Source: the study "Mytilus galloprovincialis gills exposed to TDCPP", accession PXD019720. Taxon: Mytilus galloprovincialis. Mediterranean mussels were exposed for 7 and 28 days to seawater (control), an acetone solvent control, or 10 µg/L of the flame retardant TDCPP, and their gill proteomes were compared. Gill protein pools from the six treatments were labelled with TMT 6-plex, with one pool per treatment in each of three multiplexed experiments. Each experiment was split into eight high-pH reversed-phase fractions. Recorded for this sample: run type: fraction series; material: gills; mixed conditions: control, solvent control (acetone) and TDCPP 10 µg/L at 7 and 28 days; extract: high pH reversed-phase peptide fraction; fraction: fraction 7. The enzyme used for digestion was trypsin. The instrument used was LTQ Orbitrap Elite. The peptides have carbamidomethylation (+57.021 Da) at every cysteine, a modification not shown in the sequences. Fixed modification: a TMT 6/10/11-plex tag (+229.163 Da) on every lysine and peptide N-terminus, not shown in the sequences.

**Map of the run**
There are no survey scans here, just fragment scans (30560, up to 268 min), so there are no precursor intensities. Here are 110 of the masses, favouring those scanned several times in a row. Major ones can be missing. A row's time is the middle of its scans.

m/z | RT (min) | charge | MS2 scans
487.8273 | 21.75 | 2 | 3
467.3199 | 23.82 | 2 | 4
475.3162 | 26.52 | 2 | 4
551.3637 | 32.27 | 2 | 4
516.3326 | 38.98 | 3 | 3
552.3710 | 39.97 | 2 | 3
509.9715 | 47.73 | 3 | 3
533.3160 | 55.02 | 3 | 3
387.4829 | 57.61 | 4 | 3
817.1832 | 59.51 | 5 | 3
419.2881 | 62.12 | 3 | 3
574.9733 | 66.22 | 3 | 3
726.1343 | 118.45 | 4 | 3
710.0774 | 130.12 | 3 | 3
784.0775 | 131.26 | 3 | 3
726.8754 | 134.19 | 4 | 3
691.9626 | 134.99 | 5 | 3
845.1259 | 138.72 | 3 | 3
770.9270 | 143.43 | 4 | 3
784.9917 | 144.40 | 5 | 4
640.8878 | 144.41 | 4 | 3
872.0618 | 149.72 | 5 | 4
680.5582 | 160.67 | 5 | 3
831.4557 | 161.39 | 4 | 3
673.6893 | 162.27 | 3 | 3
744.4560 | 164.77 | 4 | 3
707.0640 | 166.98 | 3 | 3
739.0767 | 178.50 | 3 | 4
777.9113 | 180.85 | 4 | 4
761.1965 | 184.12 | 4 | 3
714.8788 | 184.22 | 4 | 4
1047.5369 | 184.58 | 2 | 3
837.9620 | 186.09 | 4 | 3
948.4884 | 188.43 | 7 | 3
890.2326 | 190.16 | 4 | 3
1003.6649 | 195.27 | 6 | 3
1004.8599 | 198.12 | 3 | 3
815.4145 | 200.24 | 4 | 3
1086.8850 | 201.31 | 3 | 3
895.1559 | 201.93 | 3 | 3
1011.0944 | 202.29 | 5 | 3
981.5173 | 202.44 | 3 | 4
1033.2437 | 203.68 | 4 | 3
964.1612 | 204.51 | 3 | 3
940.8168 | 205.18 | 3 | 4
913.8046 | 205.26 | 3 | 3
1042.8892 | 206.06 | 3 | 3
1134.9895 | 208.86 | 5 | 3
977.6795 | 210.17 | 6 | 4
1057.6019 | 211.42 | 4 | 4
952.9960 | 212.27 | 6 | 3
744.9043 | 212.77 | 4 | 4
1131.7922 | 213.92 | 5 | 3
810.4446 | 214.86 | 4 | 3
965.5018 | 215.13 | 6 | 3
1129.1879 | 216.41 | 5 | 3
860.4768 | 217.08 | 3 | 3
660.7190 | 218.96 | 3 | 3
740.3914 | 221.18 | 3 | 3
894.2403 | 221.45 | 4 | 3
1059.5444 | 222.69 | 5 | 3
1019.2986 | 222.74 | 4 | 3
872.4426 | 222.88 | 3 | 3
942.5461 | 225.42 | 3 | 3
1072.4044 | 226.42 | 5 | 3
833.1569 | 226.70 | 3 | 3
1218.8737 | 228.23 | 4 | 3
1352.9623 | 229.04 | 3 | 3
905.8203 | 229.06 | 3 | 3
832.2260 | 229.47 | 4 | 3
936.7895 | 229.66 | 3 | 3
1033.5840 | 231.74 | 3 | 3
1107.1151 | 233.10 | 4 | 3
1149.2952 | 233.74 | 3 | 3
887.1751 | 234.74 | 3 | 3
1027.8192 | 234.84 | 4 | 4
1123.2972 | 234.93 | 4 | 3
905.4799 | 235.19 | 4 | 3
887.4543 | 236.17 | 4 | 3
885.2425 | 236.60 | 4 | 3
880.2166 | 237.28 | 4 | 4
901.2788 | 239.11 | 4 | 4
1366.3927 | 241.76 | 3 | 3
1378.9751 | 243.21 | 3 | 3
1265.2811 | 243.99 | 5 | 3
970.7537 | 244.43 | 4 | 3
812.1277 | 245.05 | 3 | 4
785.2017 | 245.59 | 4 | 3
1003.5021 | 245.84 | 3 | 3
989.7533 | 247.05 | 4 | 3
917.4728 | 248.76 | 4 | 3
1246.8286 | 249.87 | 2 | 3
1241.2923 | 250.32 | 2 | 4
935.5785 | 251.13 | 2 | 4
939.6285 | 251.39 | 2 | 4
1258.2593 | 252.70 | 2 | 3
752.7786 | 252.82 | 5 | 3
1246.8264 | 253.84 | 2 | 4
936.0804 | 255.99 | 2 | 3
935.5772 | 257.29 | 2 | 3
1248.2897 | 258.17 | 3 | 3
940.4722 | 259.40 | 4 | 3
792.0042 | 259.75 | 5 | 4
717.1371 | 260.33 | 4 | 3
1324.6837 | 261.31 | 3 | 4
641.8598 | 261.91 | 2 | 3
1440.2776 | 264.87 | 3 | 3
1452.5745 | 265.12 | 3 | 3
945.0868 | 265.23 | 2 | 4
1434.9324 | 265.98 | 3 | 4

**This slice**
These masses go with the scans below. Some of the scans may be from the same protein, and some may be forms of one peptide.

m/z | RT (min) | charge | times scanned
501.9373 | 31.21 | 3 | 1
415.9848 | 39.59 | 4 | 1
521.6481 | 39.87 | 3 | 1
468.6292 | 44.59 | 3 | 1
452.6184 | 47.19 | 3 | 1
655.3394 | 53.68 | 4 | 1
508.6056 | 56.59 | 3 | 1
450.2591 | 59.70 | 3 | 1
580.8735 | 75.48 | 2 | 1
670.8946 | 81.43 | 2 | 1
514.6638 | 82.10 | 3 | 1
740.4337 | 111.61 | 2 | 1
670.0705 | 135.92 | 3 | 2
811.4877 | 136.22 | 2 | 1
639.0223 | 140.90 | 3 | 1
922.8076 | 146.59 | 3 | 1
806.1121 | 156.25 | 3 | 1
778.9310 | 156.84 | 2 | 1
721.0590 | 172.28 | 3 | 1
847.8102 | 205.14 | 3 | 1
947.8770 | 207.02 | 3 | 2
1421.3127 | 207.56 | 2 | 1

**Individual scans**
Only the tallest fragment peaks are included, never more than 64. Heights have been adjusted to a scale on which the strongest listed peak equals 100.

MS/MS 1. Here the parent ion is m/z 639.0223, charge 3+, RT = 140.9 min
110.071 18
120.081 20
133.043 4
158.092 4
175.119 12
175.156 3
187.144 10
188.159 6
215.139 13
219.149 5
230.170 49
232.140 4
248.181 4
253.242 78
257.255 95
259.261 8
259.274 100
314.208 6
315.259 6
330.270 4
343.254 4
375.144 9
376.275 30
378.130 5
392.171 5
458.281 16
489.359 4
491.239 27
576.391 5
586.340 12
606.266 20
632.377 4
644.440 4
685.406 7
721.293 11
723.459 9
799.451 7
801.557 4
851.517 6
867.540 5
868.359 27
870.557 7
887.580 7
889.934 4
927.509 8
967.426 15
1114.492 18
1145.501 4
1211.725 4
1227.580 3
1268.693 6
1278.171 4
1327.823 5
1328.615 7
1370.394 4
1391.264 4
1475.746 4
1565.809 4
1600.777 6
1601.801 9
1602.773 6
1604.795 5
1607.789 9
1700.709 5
Marked peaks:
- 120.08: immonium F
- 133.04: immonium C(cam)
- 158.09: y1-NH3
- 175.12: y1
- 230.17: cleaved tag
- 232.14: y2
- 375.14: y3-NH3
- 378.13: internal-FDD
- 392.17: y3
- 491.24: y4
- 606.27: y5
- 721.29: y6
- 801.56: b3
- 868.36: y7
- 967.43: y8
- 1114.49: y9
- 1227.58: y10
- 1328.62: y11
Top hit: KTLFVFDDVCGR
Confidence: 99%
Probably mixed in: IDQVNQVLELKR, 3+, precursor 638.39. Ions: b2 458.28, b3 586.34, b4 685.41, b5 799.45, y5 887.58, b6 927.51, y9 1327.82

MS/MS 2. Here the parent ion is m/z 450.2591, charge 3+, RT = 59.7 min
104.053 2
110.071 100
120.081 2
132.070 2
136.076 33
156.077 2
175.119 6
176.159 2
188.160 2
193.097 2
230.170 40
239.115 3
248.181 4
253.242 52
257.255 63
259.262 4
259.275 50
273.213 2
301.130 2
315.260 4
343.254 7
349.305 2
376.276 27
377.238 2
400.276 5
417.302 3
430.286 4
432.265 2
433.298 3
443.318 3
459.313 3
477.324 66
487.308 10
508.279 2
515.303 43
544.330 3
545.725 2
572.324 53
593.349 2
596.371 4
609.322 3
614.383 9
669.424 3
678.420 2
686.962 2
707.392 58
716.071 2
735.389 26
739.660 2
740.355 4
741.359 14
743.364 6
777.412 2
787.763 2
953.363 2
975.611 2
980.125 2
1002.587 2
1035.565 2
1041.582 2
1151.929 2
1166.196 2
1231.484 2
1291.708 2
Marked peaks:
- 110.07: immonium H
- 136.08: immonium Y
- 230.17: cleaved tag
- 239.12: internal-HT
- 301.13: internal-YH
- 315.26: a1
- 343.25: b1
- 376.28: y1
- 400.28: b2
- 459.31: y2-H2O
- 477.32: y2
- 487.31: a3
- 515.30: b3
- 544.33: a4
- 572.32: b4
- 596.37: y3-H2O
- 614.38: y3
- 707.39: a5
- 735.39: b5
Top hit: LGDGYHTK
Confidence: 99%

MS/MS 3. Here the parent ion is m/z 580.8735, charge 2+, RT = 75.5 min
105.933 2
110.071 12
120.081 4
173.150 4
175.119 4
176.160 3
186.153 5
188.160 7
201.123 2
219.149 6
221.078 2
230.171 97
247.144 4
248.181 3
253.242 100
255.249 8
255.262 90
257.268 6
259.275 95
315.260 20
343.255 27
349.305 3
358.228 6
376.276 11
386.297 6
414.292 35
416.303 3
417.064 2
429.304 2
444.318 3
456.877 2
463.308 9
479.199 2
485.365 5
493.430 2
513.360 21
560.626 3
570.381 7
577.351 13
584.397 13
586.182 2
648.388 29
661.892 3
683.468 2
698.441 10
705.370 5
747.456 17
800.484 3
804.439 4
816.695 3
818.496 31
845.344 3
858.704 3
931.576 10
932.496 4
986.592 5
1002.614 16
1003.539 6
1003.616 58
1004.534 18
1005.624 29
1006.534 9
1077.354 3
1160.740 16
Marked peaks:
- 230.17: cleaved tag
- 315.26: a1
- 343.26: b1
- 376.28: y1
- 386.30: a2
- 414.29: b2
- 463.31: y2
- 485.37: a3
- 513.36: b3
- 577.35: y3
- 584.40: b4
- 648.39: y4
- 698.44: b5
- 747.46: y5
- 800.48: y6-H2O
- 818.50: y6
- 1160.74: parent
Top hit: LAVANSK
Confidence: 99%
Probably mixed in: QVLLSGCR, 2+, precursor 581.33. Ions: y1 175.12, b3 570.38, b4 683.47, y6 705.37, y7 804.44

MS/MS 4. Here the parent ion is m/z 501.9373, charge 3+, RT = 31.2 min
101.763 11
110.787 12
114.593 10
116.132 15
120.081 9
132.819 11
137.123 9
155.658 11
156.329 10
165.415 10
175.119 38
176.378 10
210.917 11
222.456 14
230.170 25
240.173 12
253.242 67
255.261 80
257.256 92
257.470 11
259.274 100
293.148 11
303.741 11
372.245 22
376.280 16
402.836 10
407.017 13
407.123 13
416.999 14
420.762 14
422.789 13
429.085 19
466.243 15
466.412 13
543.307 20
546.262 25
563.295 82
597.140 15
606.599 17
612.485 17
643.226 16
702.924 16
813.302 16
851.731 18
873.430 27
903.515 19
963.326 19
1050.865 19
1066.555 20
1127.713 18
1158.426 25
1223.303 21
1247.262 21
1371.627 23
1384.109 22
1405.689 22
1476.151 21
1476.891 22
Marked peaks:
- 120.08: immonium F
- 175.12: y1
- 230.17: cleaved tag
- 372.25: b2
- 466.24: y4
- 543.31: b4
- 546.26: y5-NH3
- 563.30: y5
- 873.43: y8-NH3
Top hit: AANGAGNRPGSFR
Confidence: 85%
Other candidates: anything else [15%]

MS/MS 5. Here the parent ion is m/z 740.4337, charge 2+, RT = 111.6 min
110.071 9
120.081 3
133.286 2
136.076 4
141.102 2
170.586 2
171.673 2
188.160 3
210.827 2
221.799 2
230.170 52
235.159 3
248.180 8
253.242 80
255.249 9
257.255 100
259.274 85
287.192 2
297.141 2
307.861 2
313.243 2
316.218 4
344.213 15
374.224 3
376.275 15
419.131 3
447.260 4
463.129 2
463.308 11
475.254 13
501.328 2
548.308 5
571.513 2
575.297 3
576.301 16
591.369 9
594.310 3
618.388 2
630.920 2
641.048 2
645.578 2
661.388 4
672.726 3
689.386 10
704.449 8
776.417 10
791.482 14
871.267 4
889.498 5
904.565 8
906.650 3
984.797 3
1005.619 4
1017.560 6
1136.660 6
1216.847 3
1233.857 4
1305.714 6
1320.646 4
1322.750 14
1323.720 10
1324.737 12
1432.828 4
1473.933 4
Marked peaks:
- 230.17: cleaved tag
- 316.22: a1
- 344.21: b1
- 376.28: y1
- 447.26: a2
- 463.31: y2
- 475.25: b2
- 548.31: a3
- 576.30: b3
- 591.37: y3
- 661.39: a4
- 689.39: b4
- 704.45: y4
- 776.42: b5
- 791.48: y5
- 889.50: b6
- 904.57: y6
- 1005.62: y7
- 1017.56: b7
- 1136.66: y8
Top hit: NMTISLQSK
Confidence: 99%

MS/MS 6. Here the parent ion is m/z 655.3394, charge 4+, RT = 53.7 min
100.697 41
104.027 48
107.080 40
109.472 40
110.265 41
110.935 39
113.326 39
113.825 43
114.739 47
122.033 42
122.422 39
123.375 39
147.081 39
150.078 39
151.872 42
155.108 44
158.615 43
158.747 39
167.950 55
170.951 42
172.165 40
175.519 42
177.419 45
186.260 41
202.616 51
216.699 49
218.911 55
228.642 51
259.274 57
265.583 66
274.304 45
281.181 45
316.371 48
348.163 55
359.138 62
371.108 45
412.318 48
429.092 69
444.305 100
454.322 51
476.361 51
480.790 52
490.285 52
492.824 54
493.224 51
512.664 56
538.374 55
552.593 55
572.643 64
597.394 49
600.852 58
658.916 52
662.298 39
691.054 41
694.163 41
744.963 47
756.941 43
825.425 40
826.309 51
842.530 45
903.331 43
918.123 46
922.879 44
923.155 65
Marked peaks: none
Top hit: none found

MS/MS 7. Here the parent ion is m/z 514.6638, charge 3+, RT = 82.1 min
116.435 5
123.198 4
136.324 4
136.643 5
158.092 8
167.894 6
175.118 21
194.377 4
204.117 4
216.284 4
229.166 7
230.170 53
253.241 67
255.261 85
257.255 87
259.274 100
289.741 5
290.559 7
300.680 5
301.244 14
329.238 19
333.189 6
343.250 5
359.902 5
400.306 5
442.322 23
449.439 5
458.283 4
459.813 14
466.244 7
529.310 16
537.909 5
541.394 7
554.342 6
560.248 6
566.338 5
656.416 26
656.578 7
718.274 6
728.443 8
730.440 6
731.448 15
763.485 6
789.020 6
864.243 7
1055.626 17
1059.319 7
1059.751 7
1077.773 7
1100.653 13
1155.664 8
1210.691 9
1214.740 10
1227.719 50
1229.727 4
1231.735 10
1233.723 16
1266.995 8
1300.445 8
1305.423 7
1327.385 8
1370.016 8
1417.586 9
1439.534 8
Marked peaks:
- 158.09: y1-NH3
- 175.12: y1
- 230.17: cleaved tag
- 301.24: a1
- 329.24: b1
- 333.19: y3
- 442.32: b2
- 529.31: y5
- 541.39: b3
- 656.42: b4
- 1100.65: y8
Top hit: VIVDKPVSAR
Confidence: 99%

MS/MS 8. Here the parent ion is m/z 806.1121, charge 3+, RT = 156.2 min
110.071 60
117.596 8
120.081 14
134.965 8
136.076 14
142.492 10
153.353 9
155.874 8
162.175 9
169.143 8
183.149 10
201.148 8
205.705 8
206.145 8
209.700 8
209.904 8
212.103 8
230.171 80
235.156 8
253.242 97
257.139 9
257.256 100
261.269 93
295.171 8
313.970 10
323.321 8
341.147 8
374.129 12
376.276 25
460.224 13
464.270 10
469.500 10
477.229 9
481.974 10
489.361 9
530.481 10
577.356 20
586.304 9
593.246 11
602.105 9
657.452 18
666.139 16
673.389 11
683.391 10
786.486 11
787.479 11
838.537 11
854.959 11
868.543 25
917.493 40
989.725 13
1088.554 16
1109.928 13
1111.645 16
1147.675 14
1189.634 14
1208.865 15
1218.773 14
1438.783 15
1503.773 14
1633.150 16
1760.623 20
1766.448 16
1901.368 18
Marked peaks: none
Top hit: unknown

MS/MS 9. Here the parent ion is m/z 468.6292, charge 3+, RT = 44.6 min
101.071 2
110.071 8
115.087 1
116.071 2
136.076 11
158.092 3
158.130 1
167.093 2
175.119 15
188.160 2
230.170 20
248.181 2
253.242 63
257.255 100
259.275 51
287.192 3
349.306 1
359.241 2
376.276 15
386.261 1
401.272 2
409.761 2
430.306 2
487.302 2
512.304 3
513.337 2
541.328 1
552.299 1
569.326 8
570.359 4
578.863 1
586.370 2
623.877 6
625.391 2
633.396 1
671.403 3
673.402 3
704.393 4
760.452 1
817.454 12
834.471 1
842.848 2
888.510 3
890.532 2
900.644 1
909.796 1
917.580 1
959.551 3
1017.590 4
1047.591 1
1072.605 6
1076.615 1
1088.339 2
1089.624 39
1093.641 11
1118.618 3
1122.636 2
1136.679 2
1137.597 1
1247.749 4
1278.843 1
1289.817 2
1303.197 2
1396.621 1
Marked peaks:
- 101.07: immonium Q
- 158.09: y1-NH3
- 175.12: y1
- 230.17: cleaved tag
- 359.24: y3
- 409.76: b4(2+)
- 487.30: y4
- 586.37: y5
- 673.40: y6
- 817.45: y8
- 917.58: b5
Top hit: KGSSVQAIR
Confidence: 90%

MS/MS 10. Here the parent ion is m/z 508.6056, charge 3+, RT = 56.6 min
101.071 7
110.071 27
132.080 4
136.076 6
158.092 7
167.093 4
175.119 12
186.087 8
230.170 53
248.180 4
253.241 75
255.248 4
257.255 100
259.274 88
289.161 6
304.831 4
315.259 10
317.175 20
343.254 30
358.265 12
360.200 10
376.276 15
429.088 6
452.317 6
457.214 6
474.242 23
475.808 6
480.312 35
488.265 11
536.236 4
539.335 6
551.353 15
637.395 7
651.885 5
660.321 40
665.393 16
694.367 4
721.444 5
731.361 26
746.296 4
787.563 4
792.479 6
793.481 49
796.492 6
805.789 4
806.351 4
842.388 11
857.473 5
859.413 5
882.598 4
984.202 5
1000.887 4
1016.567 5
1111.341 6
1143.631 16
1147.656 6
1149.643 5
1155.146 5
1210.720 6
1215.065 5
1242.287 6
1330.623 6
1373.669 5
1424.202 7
Marked peaks:
- 101.07: immonium Q
- 110.07: immonium H
- 158.09: y1-NH3
- 175.12: y1
- 186.09: internal-AGG
- 230.17: cleaved tag
- 289.16: y3
- 315.26: a1
- 343.25: b1
- 360.20: y4
- 452.32: a2
- 457.21: y5-NH3
- 474.24: y5
- 480.31: b2
- 551.35: b3
- 637.40: a4
- 660.32: y6
- 665.39: b4
- 731.36: y7
- 842.39: y8-NH3
- 859.41: y8
Top hit: IHANQAWNAGGR
Confidence: 99%

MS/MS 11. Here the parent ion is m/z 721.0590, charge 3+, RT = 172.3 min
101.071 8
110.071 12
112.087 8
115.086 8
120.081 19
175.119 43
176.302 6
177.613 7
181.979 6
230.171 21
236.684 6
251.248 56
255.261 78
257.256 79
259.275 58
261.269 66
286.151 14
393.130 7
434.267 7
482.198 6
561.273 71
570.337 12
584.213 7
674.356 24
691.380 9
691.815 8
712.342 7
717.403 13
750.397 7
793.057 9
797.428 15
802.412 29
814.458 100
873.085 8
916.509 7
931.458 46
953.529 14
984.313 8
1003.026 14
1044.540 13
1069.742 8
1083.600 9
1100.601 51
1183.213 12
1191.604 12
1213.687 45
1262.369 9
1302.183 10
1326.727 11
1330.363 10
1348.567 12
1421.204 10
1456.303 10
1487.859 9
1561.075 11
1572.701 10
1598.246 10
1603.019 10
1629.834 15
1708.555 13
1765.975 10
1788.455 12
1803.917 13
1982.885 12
Marked peaks:
- 101.07: immonium Q
- 112.09: immonium R-NH3
- 120.08: immonium F
- 175.12: y1
- 230.17: cleaved tag
- 286.15: y2-NH3
- 561.27: b3
- 570.34: y5
- 674.36: b4
- 717.40: y6
- 797.43: y7-NH3
- 802.41: b5
- 814.46: y7
- 931.46: b6
- 953.53: y8-NH3
- 1044.54: b7
- 1100.60: y9-NH3
- 1191.60: b8
- 1213.69: y10-NH3
Top hit: ESDLQELFRPFGPIQR
Confidence: 99%

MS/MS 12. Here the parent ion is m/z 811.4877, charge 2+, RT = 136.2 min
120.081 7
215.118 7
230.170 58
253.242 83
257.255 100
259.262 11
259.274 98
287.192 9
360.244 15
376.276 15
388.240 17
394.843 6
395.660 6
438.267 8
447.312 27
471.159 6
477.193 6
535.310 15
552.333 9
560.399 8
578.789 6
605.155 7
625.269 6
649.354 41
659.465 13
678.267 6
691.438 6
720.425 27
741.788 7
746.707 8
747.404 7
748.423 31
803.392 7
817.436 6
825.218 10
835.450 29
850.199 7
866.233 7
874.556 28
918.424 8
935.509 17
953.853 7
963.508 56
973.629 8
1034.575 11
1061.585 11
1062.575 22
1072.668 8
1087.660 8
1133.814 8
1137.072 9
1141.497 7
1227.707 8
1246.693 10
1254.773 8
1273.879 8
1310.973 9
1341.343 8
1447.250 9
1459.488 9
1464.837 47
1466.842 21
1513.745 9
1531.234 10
Marked peaks:
- 120.08: immonium F
- 230.17: cleaved tag
- 287.19: b1
- 360.24: a2
- 376.28: y1
- 388.24: b2
- 447.31: y2
- 535.31: b3
- 560.40: y3
- 649.35: b4
- 659.47: y4
- 720.43: a5
- 748.42: b5
- 817.44: b6-H2O
- 835.45: b6
- 874.56: y6
- 935.51: a7
- 963.51: b7
- 973.63: y7
- 1062.58: b8
- 1087.66: y8
- 1246.69: b10
Top hit: GTFNVSQVIAK
Confidence: 99%

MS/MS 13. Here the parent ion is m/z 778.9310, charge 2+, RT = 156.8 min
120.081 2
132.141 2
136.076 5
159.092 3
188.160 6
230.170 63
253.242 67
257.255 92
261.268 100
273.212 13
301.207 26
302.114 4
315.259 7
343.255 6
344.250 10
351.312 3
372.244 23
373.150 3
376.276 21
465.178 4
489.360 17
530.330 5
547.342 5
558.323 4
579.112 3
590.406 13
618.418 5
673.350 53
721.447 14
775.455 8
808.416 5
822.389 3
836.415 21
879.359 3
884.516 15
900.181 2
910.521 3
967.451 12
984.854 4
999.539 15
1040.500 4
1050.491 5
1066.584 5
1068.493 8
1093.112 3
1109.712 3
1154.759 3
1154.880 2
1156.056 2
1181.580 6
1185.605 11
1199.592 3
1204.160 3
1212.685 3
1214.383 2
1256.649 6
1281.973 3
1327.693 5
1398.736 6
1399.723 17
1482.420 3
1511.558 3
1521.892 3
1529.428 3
Marked peaks:
- 136.08: immonium Y
- 159.09: immonium W
- 230.17: cleaved tag
- 273.21: a1
- 301.21: b1
- 344.25: a2
- 372.24: b2
- 373.15: internal-AWD
- 376.28: y1
- 465.18: internal-WDY
- 489.36: y2
- 530.33: a3
- 558.32: b3
- 590.41: y3
- 673.35: b4
- 721.45: y4
- 808.42: a5
- 836.42: b5
- 884.52: y5
- 967.45: b6
- 999.54: y6
- 1040.50: a7
- 1050.49: b7-H2O
- 1068.49: b7
- 1181.58: b8
- 1185.61: y7
- 1256.65: y8
Top hit: AAWDYMTLK
Confidence: 99%

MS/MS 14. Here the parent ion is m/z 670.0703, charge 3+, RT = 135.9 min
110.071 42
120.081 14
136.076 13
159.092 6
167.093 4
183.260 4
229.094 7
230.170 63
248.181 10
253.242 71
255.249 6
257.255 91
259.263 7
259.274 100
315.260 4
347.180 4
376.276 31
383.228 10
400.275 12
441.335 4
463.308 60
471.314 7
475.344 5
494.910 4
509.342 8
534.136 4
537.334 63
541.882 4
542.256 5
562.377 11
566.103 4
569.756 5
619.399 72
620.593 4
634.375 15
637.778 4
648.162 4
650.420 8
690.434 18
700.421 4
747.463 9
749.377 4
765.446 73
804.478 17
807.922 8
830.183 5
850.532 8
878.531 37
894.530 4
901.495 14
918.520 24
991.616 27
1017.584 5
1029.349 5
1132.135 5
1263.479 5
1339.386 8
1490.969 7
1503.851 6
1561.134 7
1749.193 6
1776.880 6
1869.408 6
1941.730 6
Marked peaks:
- 110.07: immonium H
- 229.09: internal-NN
- 230.17: cleaved tag
- 315.26: a1
- 376.28: y1
- 383.23: b5(2+)
- 400.28: b2
- 463.31: y2
- 509.34: a3
- 537.33: b3
- 562.38: y3
- 619.40: y4
- 650.42: b4
- 690.43: y5
- 765.45: b5
- 804.48: y6
- 850.53: a6
- 878.53: b6
- 901.50: y7-NH3
- 918.52: y7
- 991.62: b7
- 1017.58: y8
Top hit: IGHIDLLVNNAGVSK
Confidence: 99%

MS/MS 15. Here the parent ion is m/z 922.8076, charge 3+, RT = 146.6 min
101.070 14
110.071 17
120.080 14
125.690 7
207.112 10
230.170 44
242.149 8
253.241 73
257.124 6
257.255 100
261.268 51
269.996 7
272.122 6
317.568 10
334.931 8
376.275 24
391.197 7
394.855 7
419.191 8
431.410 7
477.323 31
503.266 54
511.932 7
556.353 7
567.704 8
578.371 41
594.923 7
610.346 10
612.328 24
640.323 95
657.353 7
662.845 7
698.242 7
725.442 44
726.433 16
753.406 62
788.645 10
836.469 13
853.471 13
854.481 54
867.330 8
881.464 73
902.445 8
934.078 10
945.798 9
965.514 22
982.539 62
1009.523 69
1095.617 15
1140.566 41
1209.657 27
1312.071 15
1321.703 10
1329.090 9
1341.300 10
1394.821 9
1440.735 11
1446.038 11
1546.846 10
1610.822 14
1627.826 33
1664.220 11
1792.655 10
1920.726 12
Marked peaks:
- 101.07: immonium Q
- 110.07: immonium H
- 120.08: immonium F
- 230.17: cleaved tag
- 376.28: y1
- 477.32: y2
- 578.37: y3
- 725.44: y4
- 836.47: y5-H2O
- 854.48: y5
- 965.51: y6-NH3
- 982.54: y6
- 1095.62: y7
- 1209.66: y8
Top hit: GPTHVQQ[Deamidated]M[Oxidation]PSTFNLQEFTTK
Confidence: 35%
Other candidates: GPTHVQ[Deamidated]QM[Oxidation]PSTFNLQEFTTK [35%]; GPTHVQQM[Oxidation]PSTFN[Deamidated]LQEFTTK [10%]; GPTHVQQM[Oxidation]PSTFNLQEFTTK at M+1 [5%]; anything else [15%]
Either deamidation, or the instrument picked a heavier isotope.

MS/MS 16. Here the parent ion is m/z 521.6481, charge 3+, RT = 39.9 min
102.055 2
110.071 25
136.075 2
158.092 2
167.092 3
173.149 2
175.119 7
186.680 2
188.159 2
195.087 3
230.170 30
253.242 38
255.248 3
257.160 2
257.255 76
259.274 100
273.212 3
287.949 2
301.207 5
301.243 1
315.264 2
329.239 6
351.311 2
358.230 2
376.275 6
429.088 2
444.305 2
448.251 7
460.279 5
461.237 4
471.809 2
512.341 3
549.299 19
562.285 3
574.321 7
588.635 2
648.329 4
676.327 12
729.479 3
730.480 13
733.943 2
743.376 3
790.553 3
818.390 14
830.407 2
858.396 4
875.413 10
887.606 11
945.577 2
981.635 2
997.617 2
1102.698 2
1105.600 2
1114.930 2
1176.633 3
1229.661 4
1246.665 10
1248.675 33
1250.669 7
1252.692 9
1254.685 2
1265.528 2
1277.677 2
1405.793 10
Marked peaks:
- 230.17: cleaved tag
- 273.21: a1
- 301.21: b1
- 376.28: y1
- 444.31: y4(2+)
- 461.24: b2
- 562.29: b3
- 648.33: a4
- 676.33: b4
- 790.55: y3
- 830.41: b6
- 887.61: y4
- 1102.70: y6
Top hit: ACTNPGKK
Confidence: 90%
Probably mixed in: VMNEDGHTSSVR, 3+, precursor 520.93. Ions: y1 175.12, y4 448.25, b2 460.28, y5 549.30, b3 574.32, y7 743.38, b5 818.39, b6 875.41

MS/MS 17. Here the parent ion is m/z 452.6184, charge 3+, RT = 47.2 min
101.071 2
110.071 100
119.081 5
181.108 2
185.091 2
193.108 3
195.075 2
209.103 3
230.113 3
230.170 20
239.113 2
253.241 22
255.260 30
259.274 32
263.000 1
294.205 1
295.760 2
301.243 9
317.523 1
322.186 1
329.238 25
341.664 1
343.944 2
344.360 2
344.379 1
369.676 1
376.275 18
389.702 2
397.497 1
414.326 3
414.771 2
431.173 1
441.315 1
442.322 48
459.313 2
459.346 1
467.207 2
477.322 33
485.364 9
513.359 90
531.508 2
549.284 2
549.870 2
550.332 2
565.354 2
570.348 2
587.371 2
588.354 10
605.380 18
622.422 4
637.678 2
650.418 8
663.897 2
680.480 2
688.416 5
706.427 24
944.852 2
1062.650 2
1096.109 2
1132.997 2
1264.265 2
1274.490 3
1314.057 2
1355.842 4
Marked peaks:
- 101.07: immonium Q
- 110.07: immonium H
- 181.11: internal-AH-CO
- 209.10: internal-AH
- 230.11: internal-TQ
- 230.17: cleaved tag
- 239.11: internal-HT
- 301.24: a1
- 322.19: internal-LAH
- 329.24: b1
- 376.28: y1
- 414.33: a2
- 442.32: b2
- 459.31: y2-H2O
- 477.32: y2
- 485.36: a3
- 513.36: b3
- 587.37: y3-H2O
- 588.35: y3-NH3
- 605.38: y3
- 622.42: a4
- 650.42: b4
- 688.42: y4-H2O
- 706.43: y4
- 1355.84: parent
Top hit: VLAHTQTK
Confidence: 99%

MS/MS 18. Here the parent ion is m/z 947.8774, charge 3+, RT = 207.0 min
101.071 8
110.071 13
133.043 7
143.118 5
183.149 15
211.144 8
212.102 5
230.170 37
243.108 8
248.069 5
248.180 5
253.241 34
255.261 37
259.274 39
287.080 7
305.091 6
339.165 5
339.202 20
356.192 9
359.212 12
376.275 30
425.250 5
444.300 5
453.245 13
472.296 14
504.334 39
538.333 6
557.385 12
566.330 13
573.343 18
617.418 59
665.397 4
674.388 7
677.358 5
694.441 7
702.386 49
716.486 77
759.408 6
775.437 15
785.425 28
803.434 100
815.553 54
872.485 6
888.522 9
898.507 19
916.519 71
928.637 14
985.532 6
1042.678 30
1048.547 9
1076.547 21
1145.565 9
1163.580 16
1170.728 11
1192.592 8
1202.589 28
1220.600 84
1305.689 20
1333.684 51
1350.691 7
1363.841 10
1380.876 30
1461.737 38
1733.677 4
Marked peaks:
- 101.07: immonium Q
- 133.04: immonium C(cam)
- 183.15: internal-PL-CO
- 211.14: internal-PL
- 230.17: cleaved tag
- 243.11: internal-QN
- 248.07: internal-CS
- 287.08: internal-CSG-H2O
- 305.09: internal-CSG
- 339.20: internal-IQP
- 356.19: internal-LQN
- 359.21: b1
- 376.28: y1
- 444.30: a2
- 453.25: internal-PLQN
- 472.30: b2
- 504.33: y2
- 566.33: internal-PLQNL
- 573.34: b3
- 617.42: y3
- 665.40: internal-PLQNLV
- 674.39: a4
- 702.39: b4
- 716.49: y4
- 775.44: a5
- 785.43: b5-H2O
- 803.43: b5
- 815.55: y5
- 888.52: a6
- 898.51: b6-H2O
- 916.52: b6
- 928.64: y6
- 1042.68: y7
- 1048.55: a7
- 1076.55: b7
- 1145.57: b8-H2O
- 1163.58: b8
- 1202.59: b9-H2O
- 1220.60: b9
- 1305.69: a10
- 1333.68: b10
- 1363.84: y10-NH3
- 1380.88: y10
- 1461.74: b11
Top hit: EITETICSGIQPLQNLVVLQK
Confidence: 99%

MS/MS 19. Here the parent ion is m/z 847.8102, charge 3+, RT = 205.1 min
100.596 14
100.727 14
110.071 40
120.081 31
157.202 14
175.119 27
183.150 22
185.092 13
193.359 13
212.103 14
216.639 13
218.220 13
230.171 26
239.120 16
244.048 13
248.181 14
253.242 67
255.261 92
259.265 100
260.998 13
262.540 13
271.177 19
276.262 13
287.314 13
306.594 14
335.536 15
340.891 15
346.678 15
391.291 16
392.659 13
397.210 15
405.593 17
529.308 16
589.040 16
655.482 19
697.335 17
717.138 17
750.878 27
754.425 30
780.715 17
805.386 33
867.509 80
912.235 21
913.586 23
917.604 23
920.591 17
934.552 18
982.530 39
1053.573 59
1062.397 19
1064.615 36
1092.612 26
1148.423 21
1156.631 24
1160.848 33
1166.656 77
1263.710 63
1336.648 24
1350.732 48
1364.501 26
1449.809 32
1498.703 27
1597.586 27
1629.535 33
Marked peaks:
- 120.08: immonium F
- 175.12: y1
- 230.17: cleaved tag
- 271.18: y2-NH3
- 397.21: internal-PLAD
- 754.43: y6
- 867.51: y7
- 982.53: y8
- 1053.57: y9
- 1064.62: a5
- 1092.61: b5
- 1166.66: y10
- 1263.71: y11
- 1350.73: y12
- 1449.81: y13
Top hit: KNDFEVSPLADIFVGYIR
Confidence: 99%

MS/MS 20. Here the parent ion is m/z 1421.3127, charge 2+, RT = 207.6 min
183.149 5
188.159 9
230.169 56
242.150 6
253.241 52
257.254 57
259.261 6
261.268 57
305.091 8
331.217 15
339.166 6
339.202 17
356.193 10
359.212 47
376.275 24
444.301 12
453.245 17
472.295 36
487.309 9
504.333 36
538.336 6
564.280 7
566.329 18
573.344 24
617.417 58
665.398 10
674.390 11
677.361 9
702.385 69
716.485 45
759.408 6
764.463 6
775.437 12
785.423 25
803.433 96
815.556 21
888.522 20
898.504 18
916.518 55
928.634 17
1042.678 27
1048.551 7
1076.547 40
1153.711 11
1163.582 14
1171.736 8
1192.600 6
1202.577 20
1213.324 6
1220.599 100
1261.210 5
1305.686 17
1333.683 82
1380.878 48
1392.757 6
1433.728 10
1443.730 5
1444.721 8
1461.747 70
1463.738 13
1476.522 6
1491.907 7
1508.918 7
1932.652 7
The same neutral mass as scan 18, in a different charge state. Recurring here: that scan's y1, y2, y3, y4, y5, y6, y7 and y10.
Marked peaks:
- 230.17: cleaved tag
- 242.15: internal-IQ
- 305.09: internal-CSG
- 331.22: a1
- 339.20: internal-IQP
- 356.19: internal-LQN
- 359.21: b1
- 376.28: y1
- 444.30: a2
- 453.25: internal-PLQN
- 472.30: b2
- 487.31: y2-NH3
- 504.33: y2
- 566.33: internal-PLQNL
- 573.34: b3
- 617.42: y3
- 665.40: internal-PLQNLV
- 674.39: a4
- 702.39: b4
- 716.49: y4
- 775.44: a5
- 785.42: b5-H2O
- 803.43: b5
- 815.56: y5
- 888.52: a6
- 898.50: b6-H2O
- 916.52: b6
- 928.63: y6
- 1042.68: y7
- 1048.55: a7
- 1076.55: b7
- 1153.71: y8-NH3
- 1163.58: b8
- 1192.60: a9
- 1220.60: b9
- 1305.69: a10
- 1333.68: b10
- 1380.88: y10
- 1443.73: b11-H2O
- 1444.72: b11-NH3
- 1461.75: b11
- 1491.91: y11-NH3
Top hit: EITETICSGIQPLQNLVVLQK
Confidence: 99%

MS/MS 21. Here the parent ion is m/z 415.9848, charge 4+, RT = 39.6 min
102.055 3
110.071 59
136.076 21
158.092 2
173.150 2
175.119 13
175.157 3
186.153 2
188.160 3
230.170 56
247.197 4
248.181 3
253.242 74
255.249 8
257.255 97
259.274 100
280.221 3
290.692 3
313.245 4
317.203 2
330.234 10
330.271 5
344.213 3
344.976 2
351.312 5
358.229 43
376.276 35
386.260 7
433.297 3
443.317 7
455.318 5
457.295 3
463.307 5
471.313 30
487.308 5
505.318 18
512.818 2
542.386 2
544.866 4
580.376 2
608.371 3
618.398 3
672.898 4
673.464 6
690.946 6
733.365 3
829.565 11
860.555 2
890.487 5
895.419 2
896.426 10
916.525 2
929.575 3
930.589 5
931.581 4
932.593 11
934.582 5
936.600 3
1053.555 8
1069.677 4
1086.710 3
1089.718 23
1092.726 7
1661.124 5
Marked peaks:
- 102.06: immonium E
- 110.07: immonium H
- 136.08: immonium Y
- 158.09: y1-NH3
- 175.12: y1
- 230.17: cleaved tag
- 330.23: a1
- 358.23: b1
- 443.32: a2
- 471.31: b2
- 580.38: a3
- 608.37: b3
- 890.49: y5
- 1053.56: y6
Top hit: QLHYNDKER
Confidence: 99%

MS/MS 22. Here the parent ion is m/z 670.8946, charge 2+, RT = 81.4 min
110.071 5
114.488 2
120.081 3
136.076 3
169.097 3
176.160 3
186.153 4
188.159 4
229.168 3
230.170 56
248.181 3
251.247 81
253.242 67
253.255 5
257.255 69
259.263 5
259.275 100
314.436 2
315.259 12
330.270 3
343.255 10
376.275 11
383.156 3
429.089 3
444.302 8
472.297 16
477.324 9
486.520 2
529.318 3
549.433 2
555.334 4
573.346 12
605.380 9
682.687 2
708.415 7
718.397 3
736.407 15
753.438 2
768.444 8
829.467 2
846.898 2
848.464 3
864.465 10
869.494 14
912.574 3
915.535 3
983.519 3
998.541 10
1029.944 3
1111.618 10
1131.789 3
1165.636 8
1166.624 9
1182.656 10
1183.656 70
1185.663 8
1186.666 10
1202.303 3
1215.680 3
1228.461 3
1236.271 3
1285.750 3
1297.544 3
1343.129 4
Marked peaks:
- 136.08: immonium Y
- 230.17: cleaved tag
- 315.26: a1
- 343.26: b1
- 376.28: y1
- 444.30: a2
- 472.30: b2
- 477.32: y2
- 555.33: b3-H2O
- 573.35: b3
- 605.38: y3
- 708.42: a4
- 718.40: b4-H2O
- 736.41: b4
- 768.44: y4
- 864.47: b5
- 869.49: y5
- 998.54: y6
Top hit: IQ[Deamidated]TYQTK
Confidence: 99%

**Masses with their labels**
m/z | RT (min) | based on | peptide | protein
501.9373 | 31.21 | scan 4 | AANGAGNRPGSFR | PID domain-containing protein (A0A8B6CF89)
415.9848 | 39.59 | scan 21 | QLHYNDKER | Novel STAND NTPase 3 domain-containing protein (A0A8B6DXU5)
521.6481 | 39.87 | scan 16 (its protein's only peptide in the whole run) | ACTNPGKK | Uncharacterized protein (A0A8B6DWJ0) (rests on one peptide)
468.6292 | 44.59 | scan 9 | KGSSVQAIR | Eukaryotic translation initiation factor 3 subunit G (A0A8B6FYC3)
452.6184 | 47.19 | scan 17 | VLAHTQTK | Large subunit ribosomal protein L3e (A0A8B6D622)
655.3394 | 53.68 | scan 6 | unknown | -
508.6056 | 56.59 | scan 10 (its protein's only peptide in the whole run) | IHANQAWNAGGR | Uncharacterized protein (A0A8B6CY57) (rests on one peptide)
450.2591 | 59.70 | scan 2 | LGDGYHTK | Large subunit ribosomal protein L3e (A0A8B6D622)
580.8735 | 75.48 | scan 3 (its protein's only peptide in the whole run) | LAVANSK | Basal body-orientation factor 1 (A0A8B6CBQ6) (rests on one peptide)
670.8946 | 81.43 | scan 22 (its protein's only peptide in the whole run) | IQ[Deamidated]TYQTK | Uncharacterized protein (A0A8B6DM52) (rests on one peptide)
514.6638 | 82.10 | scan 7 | VIVDKPVSAR | PID domain-containing protein (A0A8B6CF89)
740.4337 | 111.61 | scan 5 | NMTISLQSK | 26S proteasome regulatory subunit N2 (A0A8B6GSK5)
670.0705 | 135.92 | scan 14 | IGHIDLLVNNAGVSK | L-xylulose reductase (A0A8B6DNJ5)
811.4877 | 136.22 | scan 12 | GTFNVSQVIAK | L-xylulose reductase (A0A8B6DNJ5)
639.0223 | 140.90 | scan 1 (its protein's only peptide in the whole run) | KTLFVFDDVCGR | Non-specific serine/threonine protein kinase (A0A8B6H6H1) (rests on one peptide)
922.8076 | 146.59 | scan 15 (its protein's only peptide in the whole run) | GPTHVQQ[Deamidated]M[Oxidation]PSTFNLQEFTTK (uncertain) | B box-type domain-containing protein (A0A8B6BXJ1) (rests on one peptide)
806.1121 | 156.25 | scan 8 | unknown | -
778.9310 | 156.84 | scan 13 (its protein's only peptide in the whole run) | AAWDYMTLK | B box-type domain-containing protein (A0A8B6BXJ1) (rests on one peptide)
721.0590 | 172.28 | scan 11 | ESDLQELFRPFGPIQR | Eukaryotic translation initiation factor 3 subunit G (A0A8B6FYC3)
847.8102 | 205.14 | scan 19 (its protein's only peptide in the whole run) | KNDFEVSPLADIFVGYIR | ubiquitinyl hydrolase 1 (A0A8B6BTL7) (rests on one peptide)
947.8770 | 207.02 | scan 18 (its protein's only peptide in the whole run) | EITETICSGIQPLQNLVVLQK | Maleylacetoacetate isomerase (A0A8B6HT34) (rests on one peptide)
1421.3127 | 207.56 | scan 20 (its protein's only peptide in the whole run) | EITETICSGIQPLQNLVVLQK | Maleylacetoacetate isomerase (A0A8B6HT34) (rests on one peptide)

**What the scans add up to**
- Scans 2 and 17: 2 peptides of Large subunit ribosomal protein L3e (MGAL_10B086701, A0A8B6D622). These scans cover residues 164-171 and 289-296 of its 405 residues.
- Scans 4 and 7: 2 peptides of PID domain-containing protein (MGAL_10B082430, A0A8B6CF89). These scans cover residues 180-192 and 213-222 of its 686 residues.
- Scans 9 and 11: 2 peptides of Eukaryotic translation initiation factor 3 subunit G (MGAL_10B086930, A0A8B6FYC3). These scans cover residues 61-69 and 381-396 of its 450 residues.
- Scans 12 and 14: 2 peptides of L-xylulose reductase (MGAL_10B077652, A0A8B6DNJ5). These scans cover residues 74-88 and 110-120 of its 241 residues.
- Scans 13 and 15: 2 peptides of B box-type domain-containing protein (MGAL_10B034785, A0A8B6BXJ1). These scans cover residues 29-48 and 70-78 of its 366 residues.